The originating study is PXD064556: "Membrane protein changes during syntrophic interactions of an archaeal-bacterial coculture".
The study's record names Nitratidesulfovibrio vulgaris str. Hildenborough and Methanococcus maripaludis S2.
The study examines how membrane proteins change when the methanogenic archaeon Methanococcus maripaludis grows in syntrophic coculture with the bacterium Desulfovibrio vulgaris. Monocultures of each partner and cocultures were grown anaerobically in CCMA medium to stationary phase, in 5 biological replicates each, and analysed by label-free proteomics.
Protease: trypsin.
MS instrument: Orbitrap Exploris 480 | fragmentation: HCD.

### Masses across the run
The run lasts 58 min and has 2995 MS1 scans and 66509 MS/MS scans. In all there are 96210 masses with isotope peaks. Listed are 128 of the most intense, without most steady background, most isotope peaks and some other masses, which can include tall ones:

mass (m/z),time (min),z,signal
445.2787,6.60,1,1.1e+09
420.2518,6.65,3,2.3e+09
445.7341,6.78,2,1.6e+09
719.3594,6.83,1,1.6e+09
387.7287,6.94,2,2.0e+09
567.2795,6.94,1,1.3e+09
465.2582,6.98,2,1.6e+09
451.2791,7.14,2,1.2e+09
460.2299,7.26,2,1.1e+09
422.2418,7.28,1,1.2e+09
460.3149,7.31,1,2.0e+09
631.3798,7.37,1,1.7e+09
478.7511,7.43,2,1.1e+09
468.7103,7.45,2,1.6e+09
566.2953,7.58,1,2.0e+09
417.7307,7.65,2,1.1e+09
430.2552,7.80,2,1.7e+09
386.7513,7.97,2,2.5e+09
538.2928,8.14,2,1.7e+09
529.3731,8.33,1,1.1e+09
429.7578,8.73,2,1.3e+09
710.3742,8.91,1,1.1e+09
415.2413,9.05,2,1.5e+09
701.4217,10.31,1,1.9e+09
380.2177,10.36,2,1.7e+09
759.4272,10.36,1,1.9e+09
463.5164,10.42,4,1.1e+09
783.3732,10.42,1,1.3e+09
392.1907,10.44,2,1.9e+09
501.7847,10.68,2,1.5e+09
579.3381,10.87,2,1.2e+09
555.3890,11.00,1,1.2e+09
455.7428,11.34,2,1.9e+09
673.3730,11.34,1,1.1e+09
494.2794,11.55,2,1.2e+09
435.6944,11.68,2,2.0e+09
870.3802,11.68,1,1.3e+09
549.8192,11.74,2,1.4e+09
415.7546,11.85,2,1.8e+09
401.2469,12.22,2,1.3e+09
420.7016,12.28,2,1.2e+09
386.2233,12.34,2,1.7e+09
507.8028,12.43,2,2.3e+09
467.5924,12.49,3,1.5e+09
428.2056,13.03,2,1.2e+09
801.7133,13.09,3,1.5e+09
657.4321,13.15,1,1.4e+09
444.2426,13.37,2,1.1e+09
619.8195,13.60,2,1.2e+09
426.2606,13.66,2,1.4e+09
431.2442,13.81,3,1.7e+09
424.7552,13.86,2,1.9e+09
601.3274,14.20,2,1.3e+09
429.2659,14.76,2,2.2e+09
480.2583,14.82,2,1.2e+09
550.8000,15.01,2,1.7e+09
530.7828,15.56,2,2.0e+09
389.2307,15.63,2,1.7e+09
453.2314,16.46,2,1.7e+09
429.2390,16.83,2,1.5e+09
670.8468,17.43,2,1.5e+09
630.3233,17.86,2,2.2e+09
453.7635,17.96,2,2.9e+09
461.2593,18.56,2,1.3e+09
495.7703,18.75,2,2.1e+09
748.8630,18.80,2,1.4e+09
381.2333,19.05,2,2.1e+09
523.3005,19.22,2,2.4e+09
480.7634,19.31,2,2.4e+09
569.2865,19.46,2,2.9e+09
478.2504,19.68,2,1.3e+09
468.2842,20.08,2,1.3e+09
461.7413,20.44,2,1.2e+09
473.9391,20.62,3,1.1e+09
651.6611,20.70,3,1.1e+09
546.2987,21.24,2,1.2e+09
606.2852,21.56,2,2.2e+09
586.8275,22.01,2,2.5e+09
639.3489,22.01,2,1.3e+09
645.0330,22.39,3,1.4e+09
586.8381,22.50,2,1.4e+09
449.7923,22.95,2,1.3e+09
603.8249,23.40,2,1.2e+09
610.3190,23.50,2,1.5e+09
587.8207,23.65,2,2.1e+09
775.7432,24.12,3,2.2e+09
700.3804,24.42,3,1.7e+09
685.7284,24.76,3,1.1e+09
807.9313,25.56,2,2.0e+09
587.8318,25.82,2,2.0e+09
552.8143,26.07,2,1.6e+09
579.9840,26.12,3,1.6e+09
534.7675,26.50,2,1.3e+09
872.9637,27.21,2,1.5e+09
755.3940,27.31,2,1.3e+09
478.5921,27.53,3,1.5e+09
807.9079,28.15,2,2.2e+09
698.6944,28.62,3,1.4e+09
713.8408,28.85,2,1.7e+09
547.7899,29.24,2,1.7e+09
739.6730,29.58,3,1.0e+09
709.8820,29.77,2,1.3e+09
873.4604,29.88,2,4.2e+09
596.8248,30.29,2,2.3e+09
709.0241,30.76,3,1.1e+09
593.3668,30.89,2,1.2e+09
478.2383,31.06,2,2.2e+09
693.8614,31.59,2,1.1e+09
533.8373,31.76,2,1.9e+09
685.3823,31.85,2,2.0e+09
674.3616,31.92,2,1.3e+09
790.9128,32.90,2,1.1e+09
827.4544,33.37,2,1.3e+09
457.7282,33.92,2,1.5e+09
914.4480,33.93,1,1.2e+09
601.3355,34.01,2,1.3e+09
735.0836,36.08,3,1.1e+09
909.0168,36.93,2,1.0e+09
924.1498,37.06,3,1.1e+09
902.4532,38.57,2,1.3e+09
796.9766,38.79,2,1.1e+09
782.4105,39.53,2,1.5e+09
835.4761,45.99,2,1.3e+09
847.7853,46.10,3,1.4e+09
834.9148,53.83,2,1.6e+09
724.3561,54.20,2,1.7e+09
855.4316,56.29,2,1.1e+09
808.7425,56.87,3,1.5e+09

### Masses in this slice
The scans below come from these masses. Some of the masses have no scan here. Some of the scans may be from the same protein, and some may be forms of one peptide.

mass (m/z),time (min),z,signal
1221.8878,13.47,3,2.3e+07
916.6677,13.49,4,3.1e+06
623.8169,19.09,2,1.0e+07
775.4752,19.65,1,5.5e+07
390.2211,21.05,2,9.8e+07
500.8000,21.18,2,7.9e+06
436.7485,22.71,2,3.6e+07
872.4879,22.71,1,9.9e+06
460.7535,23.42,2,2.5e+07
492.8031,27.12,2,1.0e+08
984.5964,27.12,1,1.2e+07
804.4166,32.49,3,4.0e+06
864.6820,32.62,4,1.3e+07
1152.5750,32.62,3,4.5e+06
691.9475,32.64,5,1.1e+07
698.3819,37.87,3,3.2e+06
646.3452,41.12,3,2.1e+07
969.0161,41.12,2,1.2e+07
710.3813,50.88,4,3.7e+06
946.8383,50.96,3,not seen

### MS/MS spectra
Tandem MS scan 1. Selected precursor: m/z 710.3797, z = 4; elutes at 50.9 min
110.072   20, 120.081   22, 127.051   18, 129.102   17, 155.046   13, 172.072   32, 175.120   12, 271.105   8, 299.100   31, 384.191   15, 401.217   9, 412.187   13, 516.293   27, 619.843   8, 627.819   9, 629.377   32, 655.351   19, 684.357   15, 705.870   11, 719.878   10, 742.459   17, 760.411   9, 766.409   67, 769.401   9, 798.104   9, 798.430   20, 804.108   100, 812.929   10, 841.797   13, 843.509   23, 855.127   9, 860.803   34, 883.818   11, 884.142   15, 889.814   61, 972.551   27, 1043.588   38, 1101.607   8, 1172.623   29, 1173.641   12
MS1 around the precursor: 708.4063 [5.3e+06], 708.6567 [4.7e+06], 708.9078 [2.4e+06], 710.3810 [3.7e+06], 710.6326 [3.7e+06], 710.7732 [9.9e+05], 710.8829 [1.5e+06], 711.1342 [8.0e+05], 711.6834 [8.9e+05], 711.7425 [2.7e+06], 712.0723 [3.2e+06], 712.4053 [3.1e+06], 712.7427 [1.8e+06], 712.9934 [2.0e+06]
Annotated peaks:
  110.072 Imm-H
  120.081 Imm-F
  155.046 b2-17
  172.072 b2
  175.120 y1
  299.100 b4-17
  412.187 b5-17
  516.293 y4
  629.377 y5
  655.351 y11^2
  705.870 y12^2
  742.459 y6
  766.409 y20^3
  804.108 y21^3
  841.797 y22^3
  843.509 y7
  860.803 y23^3
  889.814 y24^3
  972.551 y8
  1043.588 y9
  1172.623 y10
Matches:
1. GNSGIIGFRELNGLTHEAETLLNNIR [99%]

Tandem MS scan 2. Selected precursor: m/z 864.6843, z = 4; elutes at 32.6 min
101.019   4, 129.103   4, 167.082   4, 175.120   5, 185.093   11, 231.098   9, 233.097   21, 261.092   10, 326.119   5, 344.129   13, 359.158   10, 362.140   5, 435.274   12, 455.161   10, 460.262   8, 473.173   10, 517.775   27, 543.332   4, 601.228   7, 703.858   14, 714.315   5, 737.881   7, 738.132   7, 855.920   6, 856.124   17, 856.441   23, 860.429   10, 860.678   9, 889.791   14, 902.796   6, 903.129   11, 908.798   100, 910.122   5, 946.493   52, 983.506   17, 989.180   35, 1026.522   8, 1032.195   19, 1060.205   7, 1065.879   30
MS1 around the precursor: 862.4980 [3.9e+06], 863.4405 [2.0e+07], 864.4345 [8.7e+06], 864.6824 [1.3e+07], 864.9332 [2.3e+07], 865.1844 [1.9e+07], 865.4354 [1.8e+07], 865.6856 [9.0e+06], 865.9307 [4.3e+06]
Annotated peaks:
  175.120 y1
  231.098 int. TE
  233.097 a2
  261.092 b2
  344.129 b3-18
  359.158 int. TEQ
  362.140 b3
  435.274 y3
  460.262 y7^2
  473.173 b4-18
  517.775 y8^2
  601.228 b5-18
  703.858 y11^2
  714.315 b6-18
  860.429 parent-17^4
  860.678 parent-17^4 13C
  889.791 y22^3
  908.798 y23^3
  946.493 y24^3
  989.180 y25^3
  1032.195 y26^3
  1065.879 y27^3
Matches:
1. EMTEQLGTGLLELERHPDEKDDRVNDLFR [90%]

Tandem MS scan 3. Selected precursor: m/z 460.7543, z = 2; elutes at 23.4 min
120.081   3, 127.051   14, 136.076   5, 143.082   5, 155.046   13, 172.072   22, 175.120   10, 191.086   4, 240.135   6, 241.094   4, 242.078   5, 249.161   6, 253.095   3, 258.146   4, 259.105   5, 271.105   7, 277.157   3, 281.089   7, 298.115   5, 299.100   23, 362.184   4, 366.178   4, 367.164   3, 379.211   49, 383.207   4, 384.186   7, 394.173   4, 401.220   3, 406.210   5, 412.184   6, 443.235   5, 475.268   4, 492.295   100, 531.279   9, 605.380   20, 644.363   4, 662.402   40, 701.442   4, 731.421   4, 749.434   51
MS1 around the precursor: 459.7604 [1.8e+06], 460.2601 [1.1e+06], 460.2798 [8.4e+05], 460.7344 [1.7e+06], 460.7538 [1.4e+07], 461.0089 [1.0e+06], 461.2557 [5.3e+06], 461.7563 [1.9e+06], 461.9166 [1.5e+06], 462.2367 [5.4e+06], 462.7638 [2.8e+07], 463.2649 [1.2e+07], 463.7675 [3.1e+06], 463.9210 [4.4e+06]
Annotated peaks:
  120.081 Imm-F
  155.046 b2-17
  172.072 b2
  175.120 y1
  240.135 int. SGI-18
  241.094 b3-18
  242.078 b3-17
  258.146 int. SGI
  259.105 b3
  298.115 b4-18
  299.100 b4-17
  362.184 y3-17
  379.211 y3
  412.184 b5-17
  475.268 y4-17
  492.295 y4
  605.380 y5
  662.402 y6
  731.421 y7-18
  749.434 y7
Matches:
1. GNSGIIGFR [99%]

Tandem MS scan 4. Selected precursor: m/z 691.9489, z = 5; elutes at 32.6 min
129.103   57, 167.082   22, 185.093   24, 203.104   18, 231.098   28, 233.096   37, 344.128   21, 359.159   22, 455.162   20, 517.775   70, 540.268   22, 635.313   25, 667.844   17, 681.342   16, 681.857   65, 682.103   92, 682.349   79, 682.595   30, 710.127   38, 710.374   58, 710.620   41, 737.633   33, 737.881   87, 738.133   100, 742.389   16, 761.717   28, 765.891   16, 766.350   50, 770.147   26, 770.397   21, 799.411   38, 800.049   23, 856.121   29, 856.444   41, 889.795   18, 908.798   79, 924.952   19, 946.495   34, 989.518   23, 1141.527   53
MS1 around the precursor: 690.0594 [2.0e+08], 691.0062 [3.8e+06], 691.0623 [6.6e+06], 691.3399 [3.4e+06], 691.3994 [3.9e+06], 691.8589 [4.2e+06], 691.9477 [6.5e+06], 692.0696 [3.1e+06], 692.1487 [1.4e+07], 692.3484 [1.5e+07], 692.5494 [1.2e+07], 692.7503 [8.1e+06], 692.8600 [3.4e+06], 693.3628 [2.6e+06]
Same neutral mass as scan 2, in a different charge state and at about the same time. The peaks in common include scan 2's y8^2, y22^3, y23^3 and y24^3.
Annotated peaks:
  233.096 a2
  344.128 b3-18
  359.159 int. TEQ
  517.775 y8^2
  540.268 y13^3
  761.717 y18^3
  799.411 y19^3
  856.121 y21^3
  889.795 y22^3
  908.798 y23^3
  946.495 y24^3
Matches:
1. EMTEQLGTGLLELERHPDEKDDRVNDLFR [90%]

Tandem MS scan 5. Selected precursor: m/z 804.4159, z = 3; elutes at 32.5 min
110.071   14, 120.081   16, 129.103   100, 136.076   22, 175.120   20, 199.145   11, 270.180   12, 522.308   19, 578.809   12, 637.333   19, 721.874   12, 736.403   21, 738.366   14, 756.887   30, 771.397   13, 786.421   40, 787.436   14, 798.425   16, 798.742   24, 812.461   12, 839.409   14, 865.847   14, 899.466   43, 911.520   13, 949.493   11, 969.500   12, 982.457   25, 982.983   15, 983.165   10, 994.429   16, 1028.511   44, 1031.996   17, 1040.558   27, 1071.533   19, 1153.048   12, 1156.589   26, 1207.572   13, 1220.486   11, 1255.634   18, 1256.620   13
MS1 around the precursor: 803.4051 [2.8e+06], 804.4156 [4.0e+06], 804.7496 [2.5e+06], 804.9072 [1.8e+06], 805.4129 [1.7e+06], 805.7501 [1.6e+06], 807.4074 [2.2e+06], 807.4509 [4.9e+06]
Annotated peaks:
  129.103 a2
  136.076 Imm-Y
  175.120 y1
  270.180 b3
  522.308 y4
  578.809 y9^2
  637.333 y5
  721.874 y12^2
  736.403 y6
  756.887 b14^2
  771.397 y20^3
  798.742 parent-17^3
  899.466 y7
  949.493 y16^2
  969.500 b9
  1028.511 y8
  1071.533 y18^2
  1156.589 y9
  1255.634 b12
Matches:
1. VGLDELARDASQKEYVDALYR [99%]

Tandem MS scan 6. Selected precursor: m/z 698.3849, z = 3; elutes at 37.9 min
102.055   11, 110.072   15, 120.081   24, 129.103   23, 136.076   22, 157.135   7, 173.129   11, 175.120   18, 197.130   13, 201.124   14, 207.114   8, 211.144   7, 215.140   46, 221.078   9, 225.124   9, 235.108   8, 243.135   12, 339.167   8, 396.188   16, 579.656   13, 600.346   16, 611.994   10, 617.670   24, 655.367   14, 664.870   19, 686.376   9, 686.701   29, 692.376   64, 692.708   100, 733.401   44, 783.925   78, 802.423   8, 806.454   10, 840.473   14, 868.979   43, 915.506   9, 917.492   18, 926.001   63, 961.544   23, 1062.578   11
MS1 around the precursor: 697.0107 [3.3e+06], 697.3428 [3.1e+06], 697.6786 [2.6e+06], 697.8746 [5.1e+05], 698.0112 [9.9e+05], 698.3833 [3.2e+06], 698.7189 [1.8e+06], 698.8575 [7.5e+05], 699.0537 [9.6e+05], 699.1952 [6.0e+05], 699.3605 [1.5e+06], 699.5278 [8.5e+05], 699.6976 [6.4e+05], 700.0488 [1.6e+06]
Annotated peaks:
  102.055 a1
  110.072 Imm-H
  175.120 y1
  215.140 a2
  225.124 b2-18
  243.135 b2
  339.167 b3-18
  396.188 b4-18
  579.656 y15^3
  600.346 y10^2
  617.670 y16^3
  655.367 y5-17
  664.870 y11^2
  692.376 parent-18^3
  692.708 parent-17^3
  733.401 y12^2
  783.925 y13^2
  840.473 y14^2
  868.979 y15^2
  917.492 y16-17^2
  926.001 y16^2
Matches:
1. ELNGLTHEAETLLNNIRR [90%]

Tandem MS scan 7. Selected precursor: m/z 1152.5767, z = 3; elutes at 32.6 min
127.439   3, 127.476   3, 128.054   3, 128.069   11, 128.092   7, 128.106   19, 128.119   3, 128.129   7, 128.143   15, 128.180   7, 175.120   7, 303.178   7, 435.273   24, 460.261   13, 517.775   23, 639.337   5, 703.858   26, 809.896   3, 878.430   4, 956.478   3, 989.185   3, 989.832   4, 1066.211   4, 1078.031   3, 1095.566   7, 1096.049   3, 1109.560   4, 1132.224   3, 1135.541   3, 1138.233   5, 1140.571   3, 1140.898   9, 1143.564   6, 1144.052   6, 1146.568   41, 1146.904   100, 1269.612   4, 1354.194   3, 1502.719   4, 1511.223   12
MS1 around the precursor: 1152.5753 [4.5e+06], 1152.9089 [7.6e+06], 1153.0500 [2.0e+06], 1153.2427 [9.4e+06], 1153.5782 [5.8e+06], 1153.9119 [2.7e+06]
The same neutral mass as scan 2, in a different charge state and at about the same time. Recurring here: that scan's y1, y3, y7^2, y8^2 and y11^2.
Annotated peaks:
  175.120 y1
  435.273 y3
  460.261 y7^2
  517.775 y8^2
  639.337 y10^2
  703.858 y11^2
  809.896 y13^2
  878.430 y14^2
  956.478 y15^2
  1109.560 y28^3
  1146.568 parent-18^3
  1146.904 parent-17^3
  1502.719 b26-17^2
  1511.223 b26^2
Matches:
1. EMTEQLGTGLLELERHPDEKDDRVNDLFR [90%]

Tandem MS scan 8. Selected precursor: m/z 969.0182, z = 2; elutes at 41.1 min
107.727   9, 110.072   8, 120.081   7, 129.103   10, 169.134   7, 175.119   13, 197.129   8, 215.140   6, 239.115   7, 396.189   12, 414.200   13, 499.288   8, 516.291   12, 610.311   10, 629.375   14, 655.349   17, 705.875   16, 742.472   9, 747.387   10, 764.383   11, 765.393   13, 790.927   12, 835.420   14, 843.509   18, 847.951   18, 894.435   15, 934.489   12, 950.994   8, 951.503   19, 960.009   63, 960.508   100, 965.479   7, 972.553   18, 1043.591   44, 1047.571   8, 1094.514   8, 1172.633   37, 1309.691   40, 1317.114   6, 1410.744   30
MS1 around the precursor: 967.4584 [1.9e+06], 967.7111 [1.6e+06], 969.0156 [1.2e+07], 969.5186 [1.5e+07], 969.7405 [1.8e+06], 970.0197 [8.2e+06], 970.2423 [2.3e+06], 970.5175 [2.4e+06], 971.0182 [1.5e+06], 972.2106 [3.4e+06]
Relative to scan 6, the neutral mass is about 156.11 Da lighter. The peaks in common include scan 6's y1. Moved by the same mass, divided by the ion's charge: that scan's y12^2 to 655.349 (y11^2 here), y13^2 to 705.875 (y12^2 here), y15^2 to 790.927 (y14^2 here), y16^2 to 847.951 (y15^2 here).
Annotated peaks:
  110.072 Imm-H
  175.119 y1
  215.140 a2
  396.189 b4-18
  414.200 b4
  516.291 y4
  629.375 y5
  655.349 y11^2
  705.875 y12^2
  747.387 b7-18
  765.393 b7
  790.927 y14^2
  843.509 y7
  847.951 y15^2
  894.435 b8
  960.009 parent-18^2
  960.508 parent-17^2
  965.479 b9
  972.553 y8
  1043.591 y9
  1094.514 b10
  1172.633 y10
  1309.691 y11
  1410.744 y12
Matches:
1. ELNGLTHEAETLLNNIR [99%]
Looks chimeric with: THTNGVLSDIGGFGGLFKPDTAGMEEPVLVASTDGVGTK, charge 4, m/z 969.49; its peaks: b2 239.115, y8 764.383, y9 835.420, y10 934.489, y11 1047.571

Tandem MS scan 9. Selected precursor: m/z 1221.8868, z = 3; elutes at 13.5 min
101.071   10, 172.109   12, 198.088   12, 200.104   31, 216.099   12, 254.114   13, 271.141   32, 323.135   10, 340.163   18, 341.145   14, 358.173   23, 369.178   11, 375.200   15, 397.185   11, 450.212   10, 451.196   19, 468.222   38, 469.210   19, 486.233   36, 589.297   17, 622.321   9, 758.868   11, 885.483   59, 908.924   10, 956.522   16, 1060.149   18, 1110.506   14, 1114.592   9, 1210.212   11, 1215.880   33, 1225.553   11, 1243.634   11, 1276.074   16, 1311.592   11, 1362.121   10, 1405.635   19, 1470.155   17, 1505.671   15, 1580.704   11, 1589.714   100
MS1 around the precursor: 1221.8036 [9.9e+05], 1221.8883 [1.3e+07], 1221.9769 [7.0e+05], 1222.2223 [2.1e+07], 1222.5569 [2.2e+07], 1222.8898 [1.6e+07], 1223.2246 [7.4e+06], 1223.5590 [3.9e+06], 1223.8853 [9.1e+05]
Annotated peaks:
  101.071 a1
  172.109 a2
  198.088 int. SQ-18
  200.104 b2
  216.099 int. SQ
  254.114 b3-17
  271.141 b3
  340.163 b4-18
  341.145 b4-17
  358.173 b4
  369.178 int. PAAE
  468.222 b5-18
  469.210 b5-17
  486.233 b5
  589.297 y5
  622.321 y12^2
  758.868 y15^2
  885.483 y8
  908.924 y19^2
  956.522 y9
  1110.506 y23^2
  1114.592 y11
  1215.880 parent-18^3
  1225.553 y25^2
  1243.634 y12
  1276.074 y26^2
  1311.592 y27^2
  1362.121 y28^2
  1405.635 y29^2
  1470.155 y30^2
  1505.671 y31^2
  1580.704 y33-18^2
  1589.714 y33^2
Matches:
1. QAASQPAAESTATTEGSMQGGADSADESAAPAKGEQQK [99%]

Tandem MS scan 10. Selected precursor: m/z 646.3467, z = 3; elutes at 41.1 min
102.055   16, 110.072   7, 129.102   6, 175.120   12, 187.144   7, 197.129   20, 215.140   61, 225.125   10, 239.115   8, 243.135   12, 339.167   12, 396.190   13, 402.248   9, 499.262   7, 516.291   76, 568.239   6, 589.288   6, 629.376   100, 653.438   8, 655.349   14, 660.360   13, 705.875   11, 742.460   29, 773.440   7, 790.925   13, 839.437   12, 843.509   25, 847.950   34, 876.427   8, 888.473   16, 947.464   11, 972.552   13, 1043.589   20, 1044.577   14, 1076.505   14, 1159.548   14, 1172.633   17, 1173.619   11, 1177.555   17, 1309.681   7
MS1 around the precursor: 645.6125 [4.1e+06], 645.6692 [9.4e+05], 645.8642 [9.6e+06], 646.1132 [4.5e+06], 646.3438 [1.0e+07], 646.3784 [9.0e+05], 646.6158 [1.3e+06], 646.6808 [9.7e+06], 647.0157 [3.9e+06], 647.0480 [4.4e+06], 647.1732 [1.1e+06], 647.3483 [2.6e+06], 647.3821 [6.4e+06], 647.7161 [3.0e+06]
Same neutral mass as scan 8, at another charge and at about the same time. The peaks in common include scan 8's y8, y9, y10, y11, y11^2, y12^2, y14^2 and y15^2.
Annotated peaks:
  102.055 a1
  110.072 Imm-H
  175.120 y1
  215.140 a2
  225.125 b2-18
  239.115 int. TH
  243.135 b2
  339.167 b3-18
  396.190 b4-18
  402.248 y3
  499.262 y4-17
  516.291 y4
  629.376 y5
  655.349 y11^2
  705.875 y12^2
  742.460 y6
  790.925 y14^2
  839.437 y15-17^2
  843.509 y7
  847.950 y15^2
  876.427 b8-18
  947.464 b9-18
  972.552 y8
  1043.589 y9
  1076.505 b10-18
  1172.633 y10
  1177.555 b11-18
  1309.681 y11
Matches:
1. ELNGLTHEAETLLNNIR [99%]
Looks chimeric with: VKALVAALEGVDIAEAIEK, charge 3, m/z 647.05; its peaks: b7 653.438, y6 660.360, y7 773.440, y8 888.473

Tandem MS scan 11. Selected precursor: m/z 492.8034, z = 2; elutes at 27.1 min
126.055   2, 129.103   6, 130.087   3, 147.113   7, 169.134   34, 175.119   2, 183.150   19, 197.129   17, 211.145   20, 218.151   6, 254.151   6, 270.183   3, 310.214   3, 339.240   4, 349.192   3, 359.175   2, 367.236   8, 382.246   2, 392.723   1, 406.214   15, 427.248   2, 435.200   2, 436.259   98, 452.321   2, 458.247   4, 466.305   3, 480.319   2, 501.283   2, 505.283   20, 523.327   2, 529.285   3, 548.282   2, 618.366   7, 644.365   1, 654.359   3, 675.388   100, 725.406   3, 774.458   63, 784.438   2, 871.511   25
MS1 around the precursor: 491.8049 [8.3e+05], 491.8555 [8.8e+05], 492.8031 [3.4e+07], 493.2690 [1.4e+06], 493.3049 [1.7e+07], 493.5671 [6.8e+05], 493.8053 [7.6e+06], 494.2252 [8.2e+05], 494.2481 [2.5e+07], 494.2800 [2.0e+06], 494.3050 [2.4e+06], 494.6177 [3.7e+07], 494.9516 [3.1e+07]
Annotated peaks:
  129.103 y1-18
  130.087 y1-17
  147.113 y1
  169.134 int. PV-28
  183.150 a2
  197.129 int. PV
  211.145 b2
  218.151 y2
  254.151 int. PVG
  270.183 int. VGI
  310.214 b3
  339.240 a4
  349.192 y3
  359.175 int. VGMA
  367.236 b4
  406.214 y4
  436.259 y9^2
  466.305 int. PVGIV
  480.319 b5
  505.283 y5
  523.327 int. PVGIVG
  618.366 y6
  675.388 y7
  774.458 y8
  871.511 y9
Matches:
1. LPVGIVGMAK [99%]

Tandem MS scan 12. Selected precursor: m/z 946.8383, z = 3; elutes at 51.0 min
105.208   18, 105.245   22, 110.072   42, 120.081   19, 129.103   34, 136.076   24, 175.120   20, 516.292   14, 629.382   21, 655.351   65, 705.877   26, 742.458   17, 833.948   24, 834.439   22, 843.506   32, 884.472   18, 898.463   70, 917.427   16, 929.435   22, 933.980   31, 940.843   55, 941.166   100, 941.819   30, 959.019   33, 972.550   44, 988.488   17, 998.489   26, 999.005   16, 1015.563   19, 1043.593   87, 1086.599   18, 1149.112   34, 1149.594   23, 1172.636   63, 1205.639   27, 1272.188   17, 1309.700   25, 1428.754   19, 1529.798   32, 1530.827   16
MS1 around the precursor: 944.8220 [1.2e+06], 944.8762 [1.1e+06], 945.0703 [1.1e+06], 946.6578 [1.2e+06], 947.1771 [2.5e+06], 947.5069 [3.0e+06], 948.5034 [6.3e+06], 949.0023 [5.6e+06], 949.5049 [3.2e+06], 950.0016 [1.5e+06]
Same neutral mass as scan 1, in a different charge state and at about the same time. The peaks in common include scan 1's y5, y6, y7, y8, y9, y10, y11^2 and y12^2.
Annotated peaks:
  110.072 Imm-H
  120.081 Imm-F
  175.120 y1
  516.292 y4
  629.382 y5
  655.351 y11^2
  705.877 y12^2
  742.458 y6
  833.948 b16^2
  843.506 y7
  884.472 b9-18
  898.463 b17^2
  933.980 b18^2
  940.843 parent-18^3
  941.166 parent-17^3
  972.550 y8
  998.489 b19^2
  1043.593 y9
  1149.112 y20^2
  1172.636 y10
  1205.639 y21^2
  1309.700 y11
  1428.754 b14
  1529.798 b15
Matches:
1. GNSGIIGFRELNGLTHEAETLLNNIR [90%]

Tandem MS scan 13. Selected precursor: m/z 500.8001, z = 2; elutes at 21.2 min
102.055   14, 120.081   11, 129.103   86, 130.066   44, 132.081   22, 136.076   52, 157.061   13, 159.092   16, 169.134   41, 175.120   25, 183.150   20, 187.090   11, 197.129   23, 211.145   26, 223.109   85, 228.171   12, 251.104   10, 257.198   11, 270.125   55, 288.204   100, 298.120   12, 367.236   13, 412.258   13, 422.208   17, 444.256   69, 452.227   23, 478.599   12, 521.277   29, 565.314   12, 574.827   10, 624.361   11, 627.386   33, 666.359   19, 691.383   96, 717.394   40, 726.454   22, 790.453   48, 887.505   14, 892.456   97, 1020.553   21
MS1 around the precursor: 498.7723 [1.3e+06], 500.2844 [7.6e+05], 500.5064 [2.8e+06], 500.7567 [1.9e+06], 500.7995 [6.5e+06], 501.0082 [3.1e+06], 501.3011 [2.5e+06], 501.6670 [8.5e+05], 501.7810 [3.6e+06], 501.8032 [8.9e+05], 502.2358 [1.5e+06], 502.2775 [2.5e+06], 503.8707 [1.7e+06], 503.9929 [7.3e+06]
Against scan 11, this peptide measures about 15.99 Da heavier. The peaks in common include that scan's b2 and b4. Moved by the same mass: that scan's y4 to 422.208, y5 to 521.277, y7 to 691.383, y8 to 790.453, y9 to 887.505.
Annotated peaks:
  129.103 y1-18
  183.150 a2
  211.145 b2
  367.236 b4
  412.258 y9-64^2
  422.208 y4
  444.256 y9^2
  521.277 y5
  627.386 y7-64
  691.383 y7
  726.454 y8-64
  790.453 y8
  887.505 y9
Matches:
1. LPVGIVGM(ox)AK [99%]
Looks chimeric with: EWSYGEVKKPETINYR, charge 4, m/z 500.51; its peaks: y1 175.120, y3 452.227, y4 565.314, y5 666.359, y7 892.456, y8 1020.553

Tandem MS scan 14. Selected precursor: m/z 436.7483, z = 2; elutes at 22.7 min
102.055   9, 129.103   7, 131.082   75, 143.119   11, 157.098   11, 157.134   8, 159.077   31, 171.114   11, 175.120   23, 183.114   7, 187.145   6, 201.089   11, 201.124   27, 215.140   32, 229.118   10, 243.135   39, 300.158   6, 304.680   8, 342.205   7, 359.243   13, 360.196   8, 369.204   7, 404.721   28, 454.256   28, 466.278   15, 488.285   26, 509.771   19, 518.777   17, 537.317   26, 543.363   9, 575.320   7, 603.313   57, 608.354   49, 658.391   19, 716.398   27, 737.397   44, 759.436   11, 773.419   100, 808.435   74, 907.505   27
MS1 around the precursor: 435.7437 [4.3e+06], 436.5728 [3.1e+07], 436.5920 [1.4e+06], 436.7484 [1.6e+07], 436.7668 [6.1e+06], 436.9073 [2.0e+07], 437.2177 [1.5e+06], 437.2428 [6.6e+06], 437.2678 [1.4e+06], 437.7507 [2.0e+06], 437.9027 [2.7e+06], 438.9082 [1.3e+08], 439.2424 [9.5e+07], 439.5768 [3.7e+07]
Annotated peaks:
  102.055 Imm-E
  129.103 a2
  157.098 b2
  175.120 y1
  359.243 y3
  488.285 y4
  603.313 y5
  716.398 y6
  773.419 y7
Matches:
1. VGLDELAR [99%]
Looks chimeric with: SALEVAEAAYKR, charge 3, m/z 436.57; its peaks: b2 159.077, y3 466.278, y4 537.317, y5 608.354, y6 737.397, y7 808.435, y8 907.505

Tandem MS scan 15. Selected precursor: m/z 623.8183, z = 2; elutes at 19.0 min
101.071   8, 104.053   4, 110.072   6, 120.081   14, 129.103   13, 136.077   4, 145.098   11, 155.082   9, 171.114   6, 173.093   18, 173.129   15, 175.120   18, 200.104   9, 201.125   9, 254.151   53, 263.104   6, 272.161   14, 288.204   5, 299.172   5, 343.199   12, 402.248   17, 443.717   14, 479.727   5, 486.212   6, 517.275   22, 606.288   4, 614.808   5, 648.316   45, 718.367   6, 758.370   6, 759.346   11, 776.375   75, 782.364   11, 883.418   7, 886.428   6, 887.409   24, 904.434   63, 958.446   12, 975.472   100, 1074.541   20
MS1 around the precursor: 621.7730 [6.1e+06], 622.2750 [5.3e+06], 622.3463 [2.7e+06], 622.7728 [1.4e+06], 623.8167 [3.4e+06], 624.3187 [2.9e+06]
Annotated peaks:
  101.071 Imm-Q
  104.053 Imm-M
  145.098 a2
  155.082 b2-18
  171.114 int. VA
  173.093 b2
  173.129 int. TV-28
  175.120 y1
  200.104 int. AQ
  201.125 int. TV
  254.151 b3-18
  272.161 b3
  288.204 y2
  299.172 int. VAQ
  343.199 b4
  402.248 y3
  443.717 y7-18^2
  479.727 y8-17^2
  517.275 y4
  614.808 parent-18^2
  648.316 y5
  758.370 y6-18
  759.346 y6-17
  776.375 y6
  886.428 y7-18
  887.409 y7-17
  904.434 y7
  958.446 y8-17
  975.472 y8
  1074.541 y9
Matches:
1. ATVAQQMDNIR [99%]

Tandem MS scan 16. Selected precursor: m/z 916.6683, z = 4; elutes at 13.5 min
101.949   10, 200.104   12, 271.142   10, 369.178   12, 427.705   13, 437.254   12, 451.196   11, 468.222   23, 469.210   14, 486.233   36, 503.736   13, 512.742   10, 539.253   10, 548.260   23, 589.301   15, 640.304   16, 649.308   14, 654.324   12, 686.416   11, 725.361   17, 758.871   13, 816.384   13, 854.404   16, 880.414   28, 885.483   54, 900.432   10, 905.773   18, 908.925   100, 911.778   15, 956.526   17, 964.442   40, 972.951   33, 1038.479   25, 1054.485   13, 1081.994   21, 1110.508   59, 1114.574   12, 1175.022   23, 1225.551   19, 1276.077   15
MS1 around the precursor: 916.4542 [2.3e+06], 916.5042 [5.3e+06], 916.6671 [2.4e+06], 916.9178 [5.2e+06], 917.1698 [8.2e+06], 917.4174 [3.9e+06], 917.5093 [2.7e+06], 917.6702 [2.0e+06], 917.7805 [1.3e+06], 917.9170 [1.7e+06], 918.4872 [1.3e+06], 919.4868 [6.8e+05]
Same neutral mass as scan 9, at another charge and at about the same time. Recurring here: scan 9's y5, y8, y9, y15^2, y19^2, y23^2, y25^2 and y26^2.
Annotated peaks:
  200.104 b2
  271.142 b3
  369.178 int. PAAE
  468.222 b5-18
  469.210 b5-17
  486.233 b5
  589.301 y5
  654.324 b7
  725.361 b8
  758.871 y15^2
  816.384 y16^2
  854.404 b9
  880.414 y18^2
  885.483 y8
  908.925 y19^2
  956.526 y9
  964.442 y20-17^2
  972.951 y20^2
  1038.479 y21^2
  1081.994 y22^2
  1110.508 y23^2
  1175.022 y24^2
  1225.551 y25^2
  1276.077 y26^2
Matches:
1. QAASQPAAESTATTEGSMQGGADSADESAAPAKGEQQK [98%]

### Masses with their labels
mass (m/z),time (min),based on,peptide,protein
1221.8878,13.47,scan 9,QAASQPAAESTATTEGSMQGGADSADESAAPAKGEQQK,cheA-3
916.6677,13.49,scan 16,QAASQPAAESTATTEGSMQGGADSADESAAPAKGEQQK,cheA-3
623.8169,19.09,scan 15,ATVAQQMDNIR,cheA-3
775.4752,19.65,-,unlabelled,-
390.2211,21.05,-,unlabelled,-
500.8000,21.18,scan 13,LPVGIVGM(ox)AK,cheA-3
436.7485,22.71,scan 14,VGLDELAR,cheA-3
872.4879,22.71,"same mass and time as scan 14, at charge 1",VGLDELAR,cheA-3
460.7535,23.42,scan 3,GNSGIIGFR,cheA-3
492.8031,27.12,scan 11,LPVGIVGMAK,cheA-3
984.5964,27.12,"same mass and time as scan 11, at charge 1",LPVGIVGMAK,cheA-3
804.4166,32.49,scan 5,VGLDELARDASQKEYVDALYR,cheA-3
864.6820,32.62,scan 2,EMTEQLGTGLLELERHPDEKDDRVNDLFR,cheA-3
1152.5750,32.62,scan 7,EMTEQLGTGLLELERHPDEKDDRVNDLFR,cheA-3
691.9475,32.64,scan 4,EMTEQLGTGLLELERHPDEKDDRVNDLFR,cheA-3
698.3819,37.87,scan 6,ELNGLTHEAETLLNNIRR,cheA-3
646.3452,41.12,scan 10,ELNGLTHEAETLLNNIR,cheA-3
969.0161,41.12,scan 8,ELNGLTHEAETLLNNIR,cheA-3
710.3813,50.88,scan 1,GNSGIIGFRELNGLTHEAETLLNNIR,cheA-3
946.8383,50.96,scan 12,GNSGIIGFRELNGLTHEAETLLNNIR,cheA-3

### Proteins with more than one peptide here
- Scans 1, 2, 3, 4, 5, 6, 7, 8, 9, 10, 11, 12, 13, 14, 15 and 16: 10 peptides of Chemotaxis protein CheA (cheA-3, Q72AC5, Nitratidesulfovibrio vulgaris). These scans cover residues 255-283, 290-316, 373-420 and 440-471 of its 1089 residues.